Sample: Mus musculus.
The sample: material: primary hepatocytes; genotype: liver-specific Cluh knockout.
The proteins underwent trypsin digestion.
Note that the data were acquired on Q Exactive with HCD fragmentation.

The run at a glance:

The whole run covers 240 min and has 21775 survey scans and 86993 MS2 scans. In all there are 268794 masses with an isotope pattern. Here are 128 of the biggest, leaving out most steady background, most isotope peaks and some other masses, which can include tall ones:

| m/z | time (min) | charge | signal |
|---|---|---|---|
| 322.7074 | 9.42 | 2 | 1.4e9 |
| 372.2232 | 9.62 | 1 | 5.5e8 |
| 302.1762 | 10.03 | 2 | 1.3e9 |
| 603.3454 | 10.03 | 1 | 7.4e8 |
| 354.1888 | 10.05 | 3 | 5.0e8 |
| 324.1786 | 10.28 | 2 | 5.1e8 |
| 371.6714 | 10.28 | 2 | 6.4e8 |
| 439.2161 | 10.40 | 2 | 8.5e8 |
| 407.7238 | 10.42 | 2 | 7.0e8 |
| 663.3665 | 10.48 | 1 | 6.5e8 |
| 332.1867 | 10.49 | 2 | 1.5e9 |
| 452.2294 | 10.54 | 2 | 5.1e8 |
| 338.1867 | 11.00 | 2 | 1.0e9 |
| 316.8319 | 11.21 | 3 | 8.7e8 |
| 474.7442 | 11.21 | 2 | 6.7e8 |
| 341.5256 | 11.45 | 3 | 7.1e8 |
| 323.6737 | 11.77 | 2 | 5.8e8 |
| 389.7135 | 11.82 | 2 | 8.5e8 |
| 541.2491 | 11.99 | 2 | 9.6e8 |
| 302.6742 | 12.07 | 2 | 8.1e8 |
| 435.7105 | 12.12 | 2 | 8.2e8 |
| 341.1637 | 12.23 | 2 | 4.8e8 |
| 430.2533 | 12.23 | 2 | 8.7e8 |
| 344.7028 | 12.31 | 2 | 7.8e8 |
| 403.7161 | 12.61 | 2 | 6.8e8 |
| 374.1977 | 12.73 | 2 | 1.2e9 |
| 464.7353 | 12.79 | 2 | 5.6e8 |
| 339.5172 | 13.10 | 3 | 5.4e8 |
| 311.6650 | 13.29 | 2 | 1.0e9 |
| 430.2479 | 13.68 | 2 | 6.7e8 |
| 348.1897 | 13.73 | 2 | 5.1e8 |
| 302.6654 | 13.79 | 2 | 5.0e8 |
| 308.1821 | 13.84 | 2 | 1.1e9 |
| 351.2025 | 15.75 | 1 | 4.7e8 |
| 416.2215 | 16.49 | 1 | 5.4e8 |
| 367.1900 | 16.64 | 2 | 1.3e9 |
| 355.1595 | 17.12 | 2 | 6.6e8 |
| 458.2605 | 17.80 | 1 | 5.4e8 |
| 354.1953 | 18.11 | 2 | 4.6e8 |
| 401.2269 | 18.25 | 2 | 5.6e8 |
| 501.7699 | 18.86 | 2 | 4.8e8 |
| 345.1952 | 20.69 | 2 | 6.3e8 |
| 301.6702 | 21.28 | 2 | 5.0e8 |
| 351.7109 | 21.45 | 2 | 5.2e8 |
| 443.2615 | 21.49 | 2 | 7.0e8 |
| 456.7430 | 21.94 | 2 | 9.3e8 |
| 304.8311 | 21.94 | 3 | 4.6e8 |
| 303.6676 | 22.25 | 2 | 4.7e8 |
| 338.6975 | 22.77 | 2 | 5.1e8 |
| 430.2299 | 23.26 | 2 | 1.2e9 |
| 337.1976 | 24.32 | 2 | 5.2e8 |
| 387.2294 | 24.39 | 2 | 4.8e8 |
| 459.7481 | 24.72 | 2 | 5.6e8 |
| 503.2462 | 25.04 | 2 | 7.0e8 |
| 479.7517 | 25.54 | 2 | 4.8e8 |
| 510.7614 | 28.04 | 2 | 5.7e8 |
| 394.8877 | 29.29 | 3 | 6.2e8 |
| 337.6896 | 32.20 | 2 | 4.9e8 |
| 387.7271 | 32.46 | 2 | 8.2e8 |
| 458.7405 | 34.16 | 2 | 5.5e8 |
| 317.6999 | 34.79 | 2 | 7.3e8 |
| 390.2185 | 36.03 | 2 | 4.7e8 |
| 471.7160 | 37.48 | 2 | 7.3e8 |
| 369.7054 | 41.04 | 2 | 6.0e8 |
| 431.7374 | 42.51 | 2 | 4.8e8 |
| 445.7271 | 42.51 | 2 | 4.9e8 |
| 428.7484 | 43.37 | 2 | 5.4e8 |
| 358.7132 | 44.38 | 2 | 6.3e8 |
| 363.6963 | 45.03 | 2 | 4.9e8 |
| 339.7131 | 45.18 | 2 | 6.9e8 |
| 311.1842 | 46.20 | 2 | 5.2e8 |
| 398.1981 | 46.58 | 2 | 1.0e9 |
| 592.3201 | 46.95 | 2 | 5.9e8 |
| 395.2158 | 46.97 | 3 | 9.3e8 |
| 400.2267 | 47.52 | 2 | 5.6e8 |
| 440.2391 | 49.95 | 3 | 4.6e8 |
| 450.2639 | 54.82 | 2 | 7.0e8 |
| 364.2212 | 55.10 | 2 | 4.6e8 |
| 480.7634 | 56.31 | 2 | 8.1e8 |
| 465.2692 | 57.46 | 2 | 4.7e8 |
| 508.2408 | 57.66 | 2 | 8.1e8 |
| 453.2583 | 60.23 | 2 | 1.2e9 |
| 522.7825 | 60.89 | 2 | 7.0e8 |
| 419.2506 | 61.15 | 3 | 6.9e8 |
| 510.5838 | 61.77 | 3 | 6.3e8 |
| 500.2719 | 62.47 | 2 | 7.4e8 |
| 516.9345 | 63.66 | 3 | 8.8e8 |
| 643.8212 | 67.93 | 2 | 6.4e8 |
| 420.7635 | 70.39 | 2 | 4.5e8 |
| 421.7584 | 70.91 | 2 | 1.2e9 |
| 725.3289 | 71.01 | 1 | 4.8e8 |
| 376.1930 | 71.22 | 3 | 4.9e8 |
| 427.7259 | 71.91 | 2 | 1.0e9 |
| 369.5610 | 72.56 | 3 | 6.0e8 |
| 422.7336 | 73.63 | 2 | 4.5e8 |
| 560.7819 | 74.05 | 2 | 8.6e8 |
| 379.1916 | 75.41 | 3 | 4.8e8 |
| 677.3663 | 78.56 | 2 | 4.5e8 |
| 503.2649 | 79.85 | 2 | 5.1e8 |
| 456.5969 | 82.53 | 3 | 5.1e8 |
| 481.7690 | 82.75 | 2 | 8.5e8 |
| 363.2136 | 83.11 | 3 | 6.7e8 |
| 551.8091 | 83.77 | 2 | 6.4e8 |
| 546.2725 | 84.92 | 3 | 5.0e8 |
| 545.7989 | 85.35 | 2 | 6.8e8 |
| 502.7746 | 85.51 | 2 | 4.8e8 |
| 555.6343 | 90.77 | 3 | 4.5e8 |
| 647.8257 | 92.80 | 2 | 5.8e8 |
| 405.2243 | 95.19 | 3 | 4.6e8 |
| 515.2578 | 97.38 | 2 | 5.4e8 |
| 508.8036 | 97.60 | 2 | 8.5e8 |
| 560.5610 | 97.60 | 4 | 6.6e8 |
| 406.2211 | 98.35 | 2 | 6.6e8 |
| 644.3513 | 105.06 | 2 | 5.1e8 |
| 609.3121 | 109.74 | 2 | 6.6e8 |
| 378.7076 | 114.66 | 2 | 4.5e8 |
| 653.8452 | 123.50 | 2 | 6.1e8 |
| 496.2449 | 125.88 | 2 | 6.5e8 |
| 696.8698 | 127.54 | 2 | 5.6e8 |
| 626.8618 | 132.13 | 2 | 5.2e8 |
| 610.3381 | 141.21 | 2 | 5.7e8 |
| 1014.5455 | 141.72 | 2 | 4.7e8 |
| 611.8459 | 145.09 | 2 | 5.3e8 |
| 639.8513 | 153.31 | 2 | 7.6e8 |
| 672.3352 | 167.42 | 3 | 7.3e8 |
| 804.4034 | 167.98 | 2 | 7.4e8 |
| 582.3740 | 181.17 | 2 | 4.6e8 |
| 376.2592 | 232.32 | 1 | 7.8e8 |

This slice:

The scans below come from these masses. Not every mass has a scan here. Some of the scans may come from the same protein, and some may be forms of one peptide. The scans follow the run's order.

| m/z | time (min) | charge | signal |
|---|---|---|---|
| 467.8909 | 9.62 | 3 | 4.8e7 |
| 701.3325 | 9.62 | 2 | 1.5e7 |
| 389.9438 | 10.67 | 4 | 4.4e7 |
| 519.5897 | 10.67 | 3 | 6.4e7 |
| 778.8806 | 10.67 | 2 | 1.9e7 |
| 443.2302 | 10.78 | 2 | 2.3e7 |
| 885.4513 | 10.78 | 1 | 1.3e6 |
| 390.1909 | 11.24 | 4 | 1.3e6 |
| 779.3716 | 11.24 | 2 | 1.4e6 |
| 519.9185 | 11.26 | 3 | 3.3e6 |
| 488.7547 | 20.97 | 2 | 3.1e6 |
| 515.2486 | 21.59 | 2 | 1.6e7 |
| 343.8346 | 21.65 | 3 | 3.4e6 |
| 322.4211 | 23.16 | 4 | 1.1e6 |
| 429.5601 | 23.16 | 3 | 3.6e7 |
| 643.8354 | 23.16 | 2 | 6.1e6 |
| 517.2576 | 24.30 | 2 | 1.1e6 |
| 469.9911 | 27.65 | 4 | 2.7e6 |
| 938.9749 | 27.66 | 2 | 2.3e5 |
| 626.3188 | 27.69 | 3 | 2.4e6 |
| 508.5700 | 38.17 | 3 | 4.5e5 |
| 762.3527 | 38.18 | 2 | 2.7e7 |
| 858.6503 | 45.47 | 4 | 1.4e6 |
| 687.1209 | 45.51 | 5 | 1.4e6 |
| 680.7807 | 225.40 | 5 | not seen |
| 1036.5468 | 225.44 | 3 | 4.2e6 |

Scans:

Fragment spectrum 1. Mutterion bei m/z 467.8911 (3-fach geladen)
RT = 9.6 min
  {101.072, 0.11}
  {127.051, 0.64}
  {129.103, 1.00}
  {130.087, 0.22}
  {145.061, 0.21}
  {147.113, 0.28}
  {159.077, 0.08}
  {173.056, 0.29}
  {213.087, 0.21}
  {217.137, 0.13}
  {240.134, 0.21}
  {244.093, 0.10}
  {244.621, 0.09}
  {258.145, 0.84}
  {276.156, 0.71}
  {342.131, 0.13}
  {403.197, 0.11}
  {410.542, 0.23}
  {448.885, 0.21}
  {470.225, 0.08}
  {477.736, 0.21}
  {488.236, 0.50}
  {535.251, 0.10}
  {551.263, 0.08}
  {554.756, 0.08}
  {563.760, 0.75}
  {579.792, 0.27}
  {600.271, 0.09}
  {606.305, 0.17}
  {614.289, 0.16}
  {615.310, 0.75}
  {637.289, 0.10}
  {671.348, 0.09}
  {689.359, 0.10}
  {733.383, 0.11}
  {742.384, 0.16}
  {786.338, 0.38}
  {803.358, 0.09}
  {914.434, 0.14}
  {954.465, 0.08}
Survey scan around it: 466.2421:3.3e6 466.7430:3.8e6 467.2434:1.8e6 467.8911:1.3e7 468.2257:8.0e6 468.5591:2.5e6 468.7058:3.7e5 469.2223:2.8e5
Marked peaks: 147.113 [y1]; 276.156 [y2]; 488.236 [y4]; 244.621 [y4^2]; 579.792 [y10^2]; 615.310 [y11^2]; 410.542 [y11^3]; 448.885 [y12^3]; 173.056 [b2]; 244.093 [b3]; 600.271 [b6]; 786.338 [b8]; 914.434 [b9]; 563.760 [b11^2]; 129.103 [y1-H2O]; 130.087 [y1-NH3]; 258.145 [y2-H2O]; 470.225 [y4-H2O]; 606.305 [y11-H2O^2]; 554.756 [b11-H2O^2]; 145.061 [a2]; 213.087 [internal PD]; 342.131 [internal PDE]
Candidates, best first:
  GDAAREGEKPDEK - 0.99

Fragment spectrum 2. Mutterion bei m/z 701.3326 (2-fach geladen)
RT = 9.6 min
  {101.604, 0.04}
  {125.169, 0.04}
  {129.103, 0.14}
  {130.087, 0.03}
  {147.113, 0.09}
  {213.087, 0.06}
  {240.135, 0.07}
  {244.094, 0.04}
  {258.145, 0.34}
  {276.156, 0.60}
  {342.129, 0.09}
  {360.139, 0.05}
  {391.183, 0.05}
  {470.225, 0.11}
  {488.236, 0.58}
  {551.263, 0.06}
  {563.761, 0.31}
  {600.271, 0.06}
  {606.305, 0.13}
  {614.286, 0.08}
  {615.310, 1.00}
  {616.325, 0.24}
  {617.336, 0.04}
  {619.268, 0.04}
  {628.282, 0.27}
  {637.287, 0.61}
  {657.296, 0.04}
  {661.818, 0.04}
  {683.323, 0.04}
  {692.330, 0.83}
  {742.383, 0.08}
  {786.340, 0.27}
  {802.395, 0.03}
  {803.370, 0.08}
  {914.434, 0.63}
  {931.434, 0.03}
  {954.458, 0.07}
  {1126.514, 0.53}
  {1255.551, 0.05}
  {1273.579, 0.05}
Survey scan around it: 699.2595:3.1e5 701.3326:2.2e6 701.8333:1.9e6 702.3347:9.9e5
The same neutral mass as scan 1, at another charge and at about the same time. Shared peaks include scan 1's b6, b8, b9, b11^2, y1, y2, y4 and y11^2.
Marked peaks: 147.113 [y1]; 276.156 [y2]; 391.183 [y3]; 488.236 [y4]; 616.325 [y5]; 802.395 [y7]; 931.434 [y8]; 615.310 [y11^2]; 244.094 [b3]; 600.271 [b6]; 657.296 [b7]; 786.340 [b8]; 914.434 [b9]; 1126.514 [b11]; 563.761 [b11^2]; 1255.551 [b12]; 628.282 [b12^2]; 129.103 [y1-H2O]; 130.087 [y1-NH3]; 258.145 [y2-H2O]; 470.225 [y4-H2O]; 606.305 [y11-H2O^2]; 692.330 [prec-H2O^2]; 213.087 [internal PD]; 342.129 [internal PDE]
Candidates, best first:
  GDAAREGEKPDEK - 0.99

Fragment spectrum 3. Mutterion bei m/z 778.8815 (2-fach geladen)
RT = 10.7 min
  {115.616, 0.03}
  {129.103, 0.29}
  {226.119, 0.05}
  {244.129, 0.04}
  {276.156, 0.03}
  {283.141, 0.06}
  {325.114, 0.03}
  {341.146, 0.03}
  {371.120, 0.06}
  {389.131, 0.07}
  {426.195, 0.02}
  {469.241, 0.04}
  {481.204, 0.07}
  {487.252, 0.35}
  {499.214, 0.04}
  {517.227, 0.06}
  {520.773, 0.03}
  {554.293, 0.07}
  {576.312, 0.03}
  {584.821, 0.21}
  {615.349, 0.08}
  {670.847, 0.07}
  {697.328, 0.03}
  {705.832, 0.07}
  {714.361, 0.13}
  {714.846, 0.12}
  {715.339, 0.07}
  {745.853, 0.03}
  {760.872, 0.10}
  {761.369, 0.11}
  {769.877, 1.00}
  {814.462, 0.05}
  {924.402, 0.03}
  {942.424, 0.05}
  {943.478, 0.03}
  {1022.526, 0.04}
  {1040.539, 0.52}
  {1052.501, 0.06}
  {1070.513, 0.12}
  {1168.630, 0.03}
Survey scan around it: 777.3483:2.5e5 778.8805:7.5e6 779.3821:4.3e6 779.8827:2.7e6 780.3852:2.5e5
Marked peaks: 276.156 [y2]; 487.252 [y4]; 615.349 [y5]; 943.478 [y8]; 1040.539 [y9]; 520.773 [y9^2]; 1168.630 [y10]; 584.821 [y10^2]; 670.847 [y12^2]; 714.361 [y13^2]; 389.131 [b4]; 517.227 [b5]; 942.424 [b9]; 1070.513 [b10]; 705.832 [b13^2]; 129.103 [y1-H2O]; 469.241 [y4-H2O]; 1022.526 [y9-H2O]; 576.312 [y10-NH3^2]; 371.120 [b4-H2O]; 499.214 [b5-H2O]; 924.402 [b9-H2O]; 1052.501 [b10-H2O]; 769.877 [prec-H2O^2]; 244.129 [internal DK]; 341.146 [internal PNE]; 554.293 [internal PEAQK]
Candidates, best first:
  ESGDKPEAQKPNEK - 0.99

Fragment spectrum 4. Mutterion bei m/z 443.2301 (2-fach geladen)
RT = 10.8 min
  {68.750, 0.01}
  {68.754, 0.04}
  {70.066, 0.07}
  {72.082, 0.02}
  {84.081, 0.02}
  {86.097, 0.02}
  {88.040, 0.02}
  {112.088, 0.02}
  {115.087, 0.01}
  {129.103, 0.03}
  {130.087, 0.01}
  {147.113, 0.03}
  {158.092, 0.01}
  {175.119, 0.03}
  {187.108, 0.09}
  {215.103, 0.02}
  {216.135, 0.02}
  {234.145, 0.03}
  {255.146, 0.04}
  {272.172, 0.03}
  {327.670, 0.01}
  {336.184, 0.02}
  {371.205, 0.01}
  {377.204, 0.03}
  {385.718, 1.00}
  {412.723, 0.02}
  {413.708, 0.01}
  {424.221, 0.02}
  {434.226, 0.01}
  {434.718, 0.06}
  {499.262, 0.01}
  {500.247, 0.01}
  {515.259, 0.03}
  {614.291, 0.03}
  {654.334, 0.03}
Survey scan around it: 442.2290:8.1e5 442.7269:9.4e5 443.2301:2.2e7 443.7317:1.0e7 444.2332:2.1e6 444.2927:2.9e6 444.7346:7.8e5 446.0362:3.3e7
Marked peaks: 175.119 [y1]; 272.172 [y2]; 515.259 [y4]; 336.184 [y5^2]; 385.718 [y6^2]; 215.103 [b2]; 371.205 [b3]; 500.247 [b4]; 614.291 [b5]; 158.092 [y1-NH3]; 255.146 [y2-NH3]; 654.334 [y5-NH3]; 327.670 [y5-NH3^2]; 377.204 [y6-NH3^2]; 88.040 [a1]; 187.108 [a2]; 434.226 [prec-H2O^2]; 434.718 [prec-NH3^2]; 499.262 [internal VREN]; 70.066 [immonium P]; 72.082 [immonium V]; 112.088 [immonium R-NH3]
Candidates, best first:
  DVRENPR - 0.99

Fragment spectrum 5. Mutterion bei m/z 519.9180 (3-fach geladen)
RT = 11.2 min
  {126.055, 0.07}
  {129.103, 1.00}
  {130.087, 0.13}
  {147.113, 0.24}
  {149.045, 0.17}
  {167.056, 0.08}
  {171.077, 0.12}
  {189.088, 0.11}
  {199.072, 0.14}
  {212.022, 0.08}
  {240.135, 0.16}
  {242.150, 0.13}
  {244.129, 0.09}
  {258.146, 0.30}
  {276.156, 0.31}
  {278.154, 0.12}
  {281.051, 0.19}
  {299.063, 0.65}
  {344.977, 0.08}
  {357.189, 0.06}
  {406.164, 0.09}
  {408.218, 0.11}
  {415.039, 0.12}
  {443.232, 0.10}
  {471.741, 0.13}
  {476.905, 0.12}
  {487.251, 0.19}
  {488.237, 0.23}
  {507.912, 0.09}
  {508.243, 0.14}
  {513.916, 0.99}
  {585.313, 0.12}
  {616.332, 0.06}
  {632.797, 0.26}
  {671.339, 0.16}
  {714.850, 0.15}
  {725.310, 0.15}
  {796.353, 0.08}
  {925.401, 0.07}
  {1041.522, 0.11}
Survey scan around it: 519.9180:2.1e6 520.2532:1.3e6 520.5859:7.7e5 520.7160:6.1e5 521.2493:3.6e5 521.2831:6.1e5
Relative to scan 3, the neutral mass is about 0.98 Da heavier. The peaks in common include that scan's y2. Moved by the same mass, divided by the ion's charge: scan 3's y4 to 488.237, y5 to 616.332, y9 to 1041.522, y10^2 to 585.313, y12^2 to 671.339.
Marked peaks: 147.113 [y1]; 276.156 [y2]; 488.237 [y4]; 616.332 [y5]; 408.218 [y7^2]; 1041.522 [y9]; 585.313 [y10^2]; 671.339 [y12^2]; 714.850 [y13^2]; 476.905 [y13^3]; 129.103 [y1-H2O]; 130.087 [y1-NH3]; 258.146 [y2-H2O]; 199.072 [b2-H2O]; 725.310 [b7-H2O]; 796.353 [b8-H2O]; 925.401 [b9-NH3]; 632.797 [b12-H2O^2]; 189.088 [a2]; 513.916 [prec-H2O^3]; 244.129 [internal DK]
Candidates, best first:
  ESGDKPEAQKPN(+0.98)EK - 0.90
  ESGDKPEAQ(+0.98)KPNEK - 0.05
The peaks do not settle the modification site.

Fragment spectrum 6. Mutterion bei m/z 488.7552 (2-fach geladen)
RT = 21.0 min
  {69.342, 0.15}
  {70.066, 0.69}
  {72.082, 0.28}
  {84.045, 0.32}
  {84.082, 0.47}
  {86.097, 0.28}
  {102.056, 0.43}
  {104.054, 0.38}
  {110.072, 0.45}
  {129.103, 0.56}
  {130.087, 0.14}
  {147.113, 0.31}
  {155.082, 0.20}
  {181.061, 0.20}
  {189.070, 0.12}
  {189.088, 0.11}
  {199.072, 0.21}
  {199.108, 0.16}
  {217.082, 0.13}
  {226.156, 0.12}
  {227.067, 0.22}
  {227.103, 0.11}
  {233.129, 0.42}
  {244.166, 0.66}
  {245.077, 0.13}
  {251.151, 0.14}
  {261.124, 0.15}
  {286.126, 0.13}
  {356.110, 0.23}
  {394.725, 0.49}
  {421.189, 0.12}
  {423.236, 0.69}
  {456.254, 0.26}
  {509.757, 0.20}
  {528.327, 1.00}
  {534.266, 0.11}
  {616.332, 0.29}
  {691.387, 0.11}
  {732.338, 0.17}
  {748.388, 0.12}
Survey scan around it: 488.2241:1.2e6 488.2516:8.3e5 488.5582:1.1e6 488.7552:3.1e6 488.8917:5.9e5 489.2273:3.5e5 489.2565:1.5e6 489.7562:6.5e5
Marked peaks: 147.113 [y1]; 528.327 [y4]; 691.387 [y5]; 394.725 [y6^2]; 423.236 [y7^2]; 189.070 [b2]; 286.126 [b3]; 129.103 [y1-H2O]; 130.087 [y1-NH3]; 70.066 [immonium P]; 84.045 [immonium Q-NH3]; 84.082 [immonium K-NH3]; 104.054 [immonium M]
Candidates, best first:
  MGPYPQRK - 0.99

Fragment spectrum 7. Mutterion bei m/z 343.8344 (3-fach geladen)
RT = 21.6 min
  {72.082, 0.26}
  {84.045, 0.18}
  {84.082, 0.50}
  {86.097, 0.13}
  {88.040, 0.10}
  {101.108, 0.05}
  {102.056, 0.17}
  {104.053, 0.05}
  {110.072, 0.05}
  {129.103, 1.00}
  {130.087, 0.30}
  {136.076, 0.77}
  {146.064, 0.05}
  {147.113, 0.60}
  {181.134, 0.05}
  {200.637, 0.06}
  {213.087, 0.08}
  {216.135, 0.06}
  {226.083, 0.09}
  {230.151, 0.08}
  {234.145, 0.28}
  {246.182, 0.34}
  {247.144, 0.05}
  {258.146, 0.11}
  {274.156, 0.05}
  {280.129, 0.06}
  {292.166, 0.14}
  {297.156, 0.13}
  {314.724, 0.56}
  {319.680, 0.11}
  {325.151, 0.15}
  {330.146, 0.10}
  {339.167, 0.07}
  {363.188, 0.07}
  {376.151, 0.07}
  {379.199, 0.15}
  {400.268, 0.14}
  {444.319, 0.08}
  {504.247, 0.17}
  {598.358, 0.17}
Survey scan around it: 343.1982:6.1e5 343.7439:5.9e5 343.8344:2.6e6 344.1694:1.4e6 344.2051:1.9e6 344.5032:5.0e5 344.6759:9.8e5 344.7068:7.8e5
Marked peaks: 147.113 [y1]; 234.145 [y2]; 363.188 [y3]; 292.166 [b2]; 504.247 [b4]; 129.103 [y1-H2O]; 130.087 [y1-NH3]; 216.135 [y2-H2O]; 274.156 [b2-H2O]; 325.151 [b5-H2O^2]; 101.108 [a1]; 376.151 [internal YPD]; 84.045 [immonium E-H2O]; 84.082 [immonium K-NH3]; 88.040 [immonium D]; 102.056 [immonium E]; 136.076 [immonium Y]
Candidates, best first:
  KYPDYESK - 0.99

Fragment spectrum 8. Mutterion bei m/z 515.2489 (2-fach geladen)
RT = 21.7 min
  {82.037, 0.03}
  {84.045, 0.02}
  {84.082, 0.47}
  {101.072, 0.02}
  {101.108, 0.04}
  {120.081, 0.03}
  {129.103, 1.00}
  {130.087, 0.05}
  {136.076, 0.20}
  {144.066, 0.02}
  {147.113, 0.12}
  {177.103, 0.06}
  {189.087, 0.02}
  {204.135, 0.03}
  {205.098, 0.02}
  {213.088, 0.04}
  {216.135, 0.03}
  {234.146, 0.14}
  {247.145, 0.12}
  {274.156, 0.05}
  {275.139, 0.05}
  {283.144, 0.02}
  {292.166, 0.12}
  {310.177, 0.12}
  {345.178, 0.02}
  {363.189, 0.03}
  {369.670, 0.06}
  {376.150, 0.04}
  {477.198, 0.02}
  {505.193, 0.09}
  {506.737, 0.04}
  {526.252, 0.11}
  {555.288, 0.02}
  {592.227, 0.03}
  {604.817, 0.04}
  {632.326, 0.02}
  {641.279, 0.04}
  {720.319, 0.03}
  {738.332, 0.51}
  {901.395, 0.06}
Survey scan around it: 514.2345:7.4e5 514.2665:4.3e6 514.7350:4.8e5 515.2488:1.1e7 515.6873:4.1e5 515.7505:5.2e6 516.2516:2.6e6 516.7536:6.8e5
The same neutral mass as scan 7, at another charge and at about the same time. Recurring here: that scan's b2, y1, y2 and y3.
Marked peaks: 147.113 [y1]; 234.146 [y2]; 363.189 [y3]; 526.252 [y4]; 641.279 [y5]; 738.332 [y6]; 369.670 [y6^2]; 901.395 [y7]; 292.166 [b2]; 129.103 [y1-H2O]; 130.087 [y1-NH3]; 216.135 [y2-H2O]; 345.178 [y3-H2O]; 720.319 [y6-H2O]; 274.156 [b2-H2O]; 275.139 [b2-NH3]; 101.108 [a1]; 506.737 [prec-NH3^2]; 213.088 [internal PD]; 376.150 [internal YPD]; 505.193 [internal PDYE]; 592.227 [internal PDYES]; 84.045 [immonium E-H2O]; 84.082 [immonium K-NH3]; 136.076 [immonium Y]
Candidates, best first:
  KYPDYESK - 0.99

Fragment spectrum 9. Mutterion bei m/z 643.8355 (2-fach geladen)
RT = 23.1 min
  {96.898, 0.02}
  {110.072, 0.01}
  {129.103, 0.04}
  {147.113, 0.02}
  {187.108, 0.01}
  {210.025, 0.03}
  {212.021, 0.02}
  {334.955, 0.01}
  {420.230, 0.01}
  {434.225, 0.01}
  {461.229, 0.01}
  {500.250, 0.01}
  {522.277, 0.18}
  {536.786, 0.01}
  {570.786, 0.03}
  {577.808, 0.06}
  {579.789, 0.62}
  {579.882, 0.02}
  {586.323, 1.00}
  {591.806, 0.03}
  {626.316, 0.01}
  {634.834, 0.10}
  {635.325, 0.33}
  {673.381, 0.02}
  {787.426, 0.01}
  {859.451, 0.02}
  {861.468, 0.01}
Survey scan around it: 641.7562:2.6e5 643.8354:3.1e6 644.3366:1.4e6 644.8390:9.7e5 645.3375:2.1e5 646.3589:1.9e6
Against scan 4, the neutral mass is about 401.21 Da heavier. Shared peaks include that scan's b4. Shifted by that mass, divided by the ion's charge: scan 4's y2 to 673.381 (y6 here), y5^2 to 536.786 (y9^2 here), y6^2 to 586.323 (y10^2 here).
Marked peaks: 147.113 [y1]; 420.230 [y4]; 673.381 [y6]; 787.426 [y7]; 536.786 [y9^2]; 586.323 [y10^2]; 500.250 [b4]; 434.225 [b7^2]; 570.786 [b10^2]; 129.103 [y1-H2O]; 577.808 [y10-NH3^2]; 461.229 [b8-NH3^2]; 187.108 [a2]; 634.834 [prec-H2O^2]; 635.325 [prec-NH3^2]
Candidates, best first:
  DVRENPRAMAK - 0.99

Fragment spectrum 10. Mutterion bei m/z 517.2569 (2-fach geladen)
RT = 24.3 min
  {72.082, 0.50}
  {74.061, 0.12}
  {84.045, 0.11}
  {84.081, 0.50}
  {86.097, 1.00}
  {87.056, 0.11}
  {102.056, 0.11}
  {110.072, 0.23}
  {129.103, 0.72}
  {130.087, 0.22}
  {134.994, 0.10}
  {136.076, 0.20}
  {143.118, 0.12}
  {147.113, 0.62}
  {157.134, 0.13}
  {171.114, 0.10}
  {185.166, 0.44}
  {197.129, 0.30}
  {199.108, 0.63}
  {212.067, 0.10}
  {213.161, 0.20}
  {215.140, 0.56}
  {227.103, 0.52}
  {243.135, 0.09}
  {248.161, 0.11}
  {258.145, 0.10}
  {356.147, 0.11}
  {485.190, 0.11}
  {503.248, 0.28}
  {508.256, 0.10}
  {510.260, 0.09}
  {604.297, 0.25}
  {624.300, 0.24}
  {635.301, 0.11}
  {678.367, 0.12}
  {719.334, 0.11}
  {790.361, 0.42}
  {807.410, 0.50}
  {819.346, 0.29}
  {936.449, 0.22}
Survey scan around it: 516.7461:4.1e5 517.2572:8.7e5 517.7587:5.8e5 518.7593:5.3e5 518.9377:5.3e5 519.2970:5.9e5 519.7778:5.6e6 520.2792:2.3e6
Marked peaks: 147.113 [y1]; 248.161 [y2]; 678.367 [y6]; 807.410 [y7]; 936.449 [y8]; 227.103 [b2]; 356.147 [b3]; 485.190 [b4]; 129.103 [y1-H2O]; 130.087 [y1-NH3]; 199.108 [a2]; 508.256 [prec-H2O^2]; 74.061 [immonium T]; 84.045 [immonium E-H2O]; 84.081 [immonium K-NH3]; 86.097 [immonium L/I]; 102.056 [immonium E]
Candidates, best first:
  PEEESTLTK - 0.99

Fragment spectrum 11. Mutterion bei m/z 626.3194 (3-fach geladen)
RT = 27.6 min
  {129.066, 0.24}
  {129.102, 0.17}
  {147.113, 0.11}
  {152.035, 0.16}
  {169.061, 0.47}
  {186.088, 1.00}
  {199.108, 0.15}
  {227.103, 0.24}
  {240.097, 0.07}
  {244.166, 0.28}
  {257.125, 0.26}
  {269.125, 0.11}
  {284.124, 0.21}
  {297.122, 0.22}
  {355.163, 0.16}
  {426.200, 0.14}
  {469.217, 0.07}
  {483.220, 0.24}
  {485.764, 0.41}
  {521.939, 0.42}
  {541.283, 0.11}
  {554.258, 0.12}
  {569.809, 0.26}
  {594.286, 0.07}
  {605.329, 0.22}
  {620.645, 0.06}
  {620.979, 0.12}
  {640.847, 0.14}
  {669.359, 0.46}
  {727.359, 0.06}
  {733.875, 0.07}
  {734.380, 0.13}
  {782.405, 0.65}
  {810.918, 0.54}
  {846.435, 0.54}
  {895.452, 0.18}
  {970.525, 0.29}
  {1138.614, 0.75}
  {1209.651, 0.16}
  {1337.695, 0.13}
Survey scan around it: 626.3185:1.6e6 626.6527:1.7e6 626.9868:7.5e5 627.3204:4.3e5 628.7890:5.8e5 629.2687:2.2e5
Marked peaks: 147.113 [y1]; 244.166 [y2]; 970.525 [y8]; 485.764 [y8^2]; 1138.614 [y10]; 569.809 [y10^2]; 1209.651 [y11]; 605.329 [y11^2]; 640.847 [y12^2]; 669.359 [y13^2]; 733.875 [y14^2]; 782.405 [y15^2]; 810.918 [y16^2]; 846.435 [y17^2]; 186.088 [b2]; 257.125 [b3]; 129.102 [y1-H2O]; 169.061 [b2-NH3]; 240.097 [b3-NH3]; 297.122 [b4-NH3]; 620.645 [prec-NH3^3]; 129.066 [internal AG]; 199.108 [internal PE-CO]; 227.103 [internal PE]; 284.124 [internal GPE]; 355.163 [internal AGPE]; 426.200 [internal PEGAA]; 727.359 [internal PEEDKK]; 620.979 [prec-NH3^3 M+1]
Candidates, best first:
  GQAGPEGAAPAPEEDKKPK - 0.99

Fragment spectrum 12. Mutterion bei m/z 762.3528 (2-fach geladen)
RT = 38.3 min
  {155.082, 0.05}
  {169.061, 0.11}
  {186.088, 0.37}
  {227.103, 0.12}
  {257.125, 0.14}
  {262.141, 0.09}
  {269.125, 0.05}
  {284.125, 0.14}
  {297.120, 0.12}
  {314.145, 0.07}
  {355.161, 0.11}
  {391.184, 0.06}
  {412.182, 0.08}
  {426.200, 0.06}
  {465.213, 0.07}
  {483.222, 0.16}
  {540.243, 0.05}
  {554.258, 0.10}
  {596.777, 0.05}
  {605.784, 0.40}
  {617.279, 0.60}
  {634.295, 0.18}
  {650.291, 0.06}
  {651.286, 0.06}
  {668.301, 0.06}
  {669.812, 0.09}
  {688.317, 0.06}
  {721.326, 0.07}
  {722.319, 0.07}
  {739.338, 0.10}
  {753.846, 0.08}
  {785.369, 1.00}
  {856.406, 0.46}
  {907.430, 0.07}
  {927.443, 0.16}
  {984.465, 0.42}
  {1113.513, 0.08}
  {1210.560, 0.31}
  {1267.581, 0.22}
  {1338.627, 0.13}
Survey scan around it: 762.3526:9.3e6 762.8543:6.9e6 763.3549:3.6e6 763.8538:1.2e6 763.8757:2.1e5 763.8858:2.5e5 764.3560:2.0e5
Against scan 11, this peptide measures about 353.25 Da lighter. The peaks in common include that scan's b2 and b3. Shifted by that mass, divided by the ion's charge: scan 11's y8 to 617.279 (y5 here), y10 to 785.369 (y7 here), y11 to 856.406 (y8 here), y15^2 to 605.784 (y12^2 here), y16^2 to 634.295 (y13^2 here).
Marked peaks: 262.141 [y2]; 391.184 [y3]; 617.279 [y5]; 688.317 [y6]; 785.369 [y7]; 856.406 [y8]; 927.443 [y9]; 984.465 [y10]; 1113.513 [y11]; 1210.560 [y12]; 605.784 [y12^2]; 1267.581 [y13]; 634.295 [y13^2]; 1338.627 [y14]; 669.812 [y14^2]; 186.088 [b2]; 257.125 [b3]; 314.145 [b4]; 540.243 [b6]; 668.301 [b8]; 739.338 [b9]; 907.430 [b11]; 596.777 [y12-H2O^2]; 169.061 [b2-NH3]; 297.120 [b4-NH3]; 650.291 [b8-H2O]; 721.326 [b9-H2O]; 722.319 [b9-NH3]; 753.846 [prec-NH3^2]; 155.082 [internal GP]; 227.103 [internal PE]; 284.125 [internal GPE]; 355.161 [internal AGPE]; 426.200 [internal PEGAA]
Candidates, best first:
  GQAGPEGAAPAPEEDK - 0.99

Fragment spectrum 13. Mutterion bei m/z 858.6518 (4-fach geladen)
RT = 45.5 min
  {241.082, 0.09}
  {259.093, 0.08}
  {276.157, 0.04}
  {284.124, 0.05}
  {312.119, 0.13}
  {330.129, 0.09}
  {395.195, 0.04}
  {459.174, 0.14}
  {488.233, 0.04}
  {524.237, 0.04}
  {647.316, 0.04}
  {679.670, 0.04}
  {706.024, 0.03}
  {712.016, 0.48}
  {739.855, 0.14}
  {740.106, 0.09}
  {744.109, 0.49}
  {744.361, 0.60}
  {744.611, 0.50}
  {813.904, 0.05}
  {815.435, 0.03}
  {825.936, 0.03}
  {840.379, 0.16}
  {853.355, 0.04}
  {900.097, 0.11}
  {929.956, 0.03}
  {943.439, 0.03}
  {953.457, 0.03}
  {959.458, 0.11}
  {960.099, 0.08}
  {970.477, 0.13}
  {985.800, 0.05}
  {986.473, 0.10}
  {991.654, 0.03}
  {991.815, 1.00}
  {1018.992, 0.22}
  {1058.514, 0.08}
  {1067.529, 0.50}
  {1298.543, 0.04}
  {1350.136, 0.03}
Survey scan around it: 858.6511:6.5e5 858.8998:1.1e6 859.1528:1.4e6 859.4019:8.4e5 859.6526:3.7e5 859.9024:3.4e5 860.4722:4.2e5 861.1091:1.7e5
Marked peaks: 276.157 [y2]; 488.233 [y4]; 813.904 [y15^2]; 970.477 [y18^2]; 647.316 [y18^3]; 1018.992 [y19^2]; 679.670 [y19^3]; 1067.529 [y20^2]; 712.016 [y20^3]; 959.458 [y27^3]; 991.815 [y28^3]; 1058.514 [y30^3]; 259.093 [b2]; 330.129 [b3]; 459.174 [b4]; 853.355 [b8]; 1298.543 [b12]; 241.082 [b2-H2O]; 312.119 [b3-H2O]; 395.195 [internal AEPP]; 524.237 [internal PPAEE]
Candidates, best first:
  EEAEPPAEETSQPPPSEPKGDAAREGEKPDEK - 0.90

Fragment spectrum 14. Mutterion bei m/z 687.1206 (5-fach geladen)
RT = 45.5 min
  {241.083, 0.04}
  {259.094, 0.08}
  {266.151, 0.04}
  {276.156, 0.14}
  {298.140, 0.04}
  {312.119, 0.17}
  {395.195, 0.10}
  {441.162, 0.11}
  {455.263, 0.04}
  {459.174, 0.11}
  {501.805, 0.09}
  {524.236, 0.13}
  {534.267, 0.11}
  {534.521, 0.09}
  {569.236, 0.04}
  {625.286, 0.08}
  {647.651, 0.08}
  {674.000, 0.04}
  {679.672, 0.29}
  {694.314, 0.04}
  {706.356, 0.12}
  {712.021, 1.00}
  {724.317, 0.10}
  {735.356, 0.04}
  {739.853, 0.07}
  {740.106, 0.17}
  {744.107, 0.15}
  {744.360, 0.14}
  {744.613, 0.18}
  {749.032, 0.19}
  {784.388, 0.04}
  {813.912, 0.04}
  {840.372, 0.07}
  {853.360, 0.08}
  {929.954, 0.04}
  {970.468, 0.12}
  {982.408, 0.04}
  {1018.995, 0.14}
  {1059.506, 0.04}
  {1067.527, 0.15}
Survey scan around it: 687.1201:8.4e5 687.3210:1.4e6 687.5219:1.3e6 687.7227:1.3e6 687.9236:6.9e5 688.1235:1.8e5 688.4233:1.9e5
Same neutral mass as scan 13, in a different charge state and at about the same time. The peaks in common include scan 13's b8, y2, y15^2, y18^2, y19^2, y19^3, y20^2 and y20^3.
Marked peaks: 276.156 [y2]; 813.912 [y15^2]; 970.468 [y18^2]; 1018.995 [y19^2]; 679.672 [y19^3]; 1067.527 [y20^2]; 712.021 [y20^3]; 259.094 [b2]; 459.174 [b4]; 724.317 [b7]; 853.360 [b8]; 982.408 [b9]; 784.388 [y7-H2O]; 241.083 [b2-H2O]; 312.119 [b3-H2O]; 441.162 [b4-H2O]; 266.151 [internal PPA]; 298.140 [internal AEP]; 395.195 [internal AEPP]; 524.236 [internal PPAEE]; 625.286 [internal PPAEET]
Candidates, best first:
  EEAEPPAEETSQPPPSEPKGDAAREGEKPDEK - 0.90

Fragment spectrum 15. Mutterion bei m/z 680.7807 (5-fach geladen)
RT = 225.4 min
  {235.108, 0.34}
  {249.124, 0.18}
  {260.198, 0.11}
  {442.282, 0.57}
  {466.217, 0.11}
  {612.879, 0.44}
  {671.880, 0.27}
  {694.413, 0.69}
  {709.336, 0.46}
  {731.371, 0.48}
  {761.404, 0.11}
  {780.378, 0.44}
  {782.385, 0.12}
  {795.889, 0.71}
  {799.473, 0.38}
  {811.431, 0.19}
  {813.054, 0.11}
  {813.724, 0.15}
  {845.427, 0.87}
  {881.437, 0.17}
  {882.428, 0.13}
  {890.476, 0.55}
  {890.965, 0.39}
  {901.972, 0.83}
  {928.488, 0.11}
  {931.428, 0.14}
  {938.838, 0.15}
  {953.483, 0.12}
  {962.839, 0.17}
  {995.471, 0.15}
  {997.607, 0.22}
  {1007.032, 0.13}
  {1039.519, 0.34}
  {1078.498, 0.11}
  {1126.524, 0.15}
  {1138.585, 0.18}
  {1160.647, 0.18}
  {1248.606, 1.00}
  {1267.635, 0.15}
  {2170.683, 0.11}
Marked peaks: 442.282 [y4]; 928.488 [y8]; 731.371 [y12^2]; 795.889 [y13^2]; 845.427 [y14^2]; 901.972 [y15^2]; 1007.032 [y17^2]; 612.879 [b11^2]; 694.413 [b12^2]; 799.473 [b14^2]; 1039.519 [y9-H2O]; 249.124 [internal FT]
Candidates, best first:
  VKPFVVRDAVIYPILVEFTREVEEEPGLR - 0.90

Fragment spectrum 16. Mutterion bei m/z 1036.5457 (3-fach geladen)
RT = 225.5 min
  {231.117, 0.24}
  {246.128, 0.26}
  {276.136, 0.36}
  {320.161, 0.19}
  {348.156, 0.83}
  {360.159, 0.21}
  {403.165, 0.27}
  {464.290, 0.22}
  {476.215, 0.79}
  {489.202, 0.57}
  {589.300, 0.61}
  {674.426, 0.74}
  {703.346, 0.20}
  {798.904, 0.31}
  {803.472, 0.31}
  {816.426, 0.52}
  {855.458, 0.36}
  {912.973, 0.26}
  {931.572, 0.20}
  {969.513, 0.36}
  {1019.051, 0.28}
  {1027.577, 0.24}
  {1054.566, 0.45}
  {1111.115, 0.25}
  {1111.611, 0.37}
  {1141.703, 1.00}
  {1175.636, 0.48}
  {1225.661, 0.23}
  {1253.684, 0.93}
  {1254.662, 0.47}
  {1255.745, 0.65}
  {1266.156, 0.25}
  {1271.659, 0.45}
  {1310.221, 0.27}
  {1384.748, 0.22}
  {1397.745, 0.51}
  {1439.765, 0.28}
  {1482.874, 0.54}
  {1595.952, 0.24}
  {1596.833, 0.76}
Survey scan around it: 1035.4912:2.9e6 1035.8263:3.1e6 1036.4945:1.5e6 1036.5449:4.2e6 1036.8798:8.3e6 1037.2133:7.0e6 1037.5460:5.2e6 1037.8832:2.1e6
Marked peaks: 1271.659 [y11]; 1384.748 [y12]; 1596.833 [y14]; 798.904 [y14^2]; 855.458 [y15^2]; 912.973 [y16^2]; 969.513 [y17^2]; 1019.051 [y18^2]; 1054.566 [y19^2]; 1111.115 [y20^2]; 1175.636 [y21^2]; 1253.684 [y23^2]; 1310.221 [y24^2]; 231.117 [b2]; 360.159 [b3]; 489.202 [b4]; 1111.611 [y20^2 M+1]
Candidates, best first:
  MVEEIGVELAVLDLPDLPEDELARSVQK - 0.99

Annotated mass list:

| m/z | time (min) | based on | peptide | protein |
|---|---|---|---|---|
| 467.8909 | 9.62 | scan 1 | GDAAREGEKPDEK | Hyou1 |
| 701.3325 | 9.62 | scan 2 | GDAAREGEKPDEK | Hyou1 |
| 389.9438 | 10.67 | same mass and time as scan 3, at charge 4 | ESGDKPEAQKPNEK | Hyou1 |
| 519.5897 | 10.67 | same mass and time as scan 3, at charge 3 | ESGDKPEAQKPNEK | Hyou1 |
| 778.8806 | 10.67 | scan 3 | ESGDKPEAQKPNEK | Hyou1 |
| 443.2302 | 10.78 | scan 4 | DVRENPR | Hyou1 |
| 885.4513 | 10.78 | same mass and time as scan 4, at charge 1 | DVRENPR | Hyou1 |
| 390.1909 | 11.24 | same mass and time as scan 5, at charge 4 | ESGDKPEAQKPN(+0.98)EK (site uncertain) | Hyou1 |
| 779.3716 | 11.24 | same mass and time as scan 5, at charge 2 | ESGDKPEAQKPN(+0.98)EK (site uncertain) | Hyou1 |
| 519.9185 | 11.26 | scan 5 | ESGDKPEAQKPN(+0.98)EK (site uncertain) | Hyou1 |
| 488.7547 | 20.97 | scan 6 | MGPYPQRK | Hyou1 |
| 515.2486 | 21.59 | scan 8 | KYPDYESK | Hyou1 |
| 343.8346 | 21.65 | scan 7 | KYPDYESK | Hyou1 |
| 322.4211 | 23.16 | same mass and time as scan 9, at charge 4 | DVRENPRAMAK | Hyou1 |
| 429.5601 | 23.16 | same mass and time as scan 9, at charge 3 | DVRENPRAMAK | Hyou1 |
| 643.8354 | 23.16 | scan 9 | DVRENPRAMAK | Hyou1 |
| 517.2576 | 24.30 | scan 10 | PEEESTLTK | Hyou1 |
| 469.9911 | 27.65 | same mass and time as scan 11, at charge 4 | GQAGPEGAAPAPEEDKKPK | Hyou1 |
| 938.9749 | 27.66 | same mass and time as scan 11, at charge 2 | GQAGPEGAAPAPEEDKKPK | Hyou1 |
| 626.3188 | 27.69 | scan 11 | GQAGPEGAAPAPEEDKKPK | Hyou1 |
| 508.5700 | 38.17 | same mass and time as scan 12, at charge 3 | GQAGPEGAAPAPEEDK | Hyou1 |
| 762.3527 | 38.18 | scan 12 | GQAGPEGAAPAPEEDK | Hyou1 |
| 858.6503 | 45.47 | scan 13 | EEAEPPAEETSQPPPSEPKGDAAREGEKPDEK | Hyou1 |
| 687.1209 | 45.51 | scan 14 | EEAEPPAEETSQPPPSEPKGDAAREGEKPDEK | Hyou1 |
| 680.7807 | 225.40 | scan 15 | VKPFVVRDAVIYPILVEFTREVEEEPGLR | Hyou1 |
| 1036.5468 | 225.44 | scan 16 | MVEEIGVELAVLDLPDLPEDELARSVQK | Hyou1 |

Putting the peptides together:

- Scans 1, 2, 3, 4, 5, 6, 7, 8, 9, 10, 11, 12, 13, 14, 15 and 16: 12 peptides of Hypoxia up-regulated protein 1 (Hyou1, Q9JKR6). These scans cover residues 298-308, 432-460, 473-480, 530-537, 568-576, 624-688 and 695-722 of its 999 residues.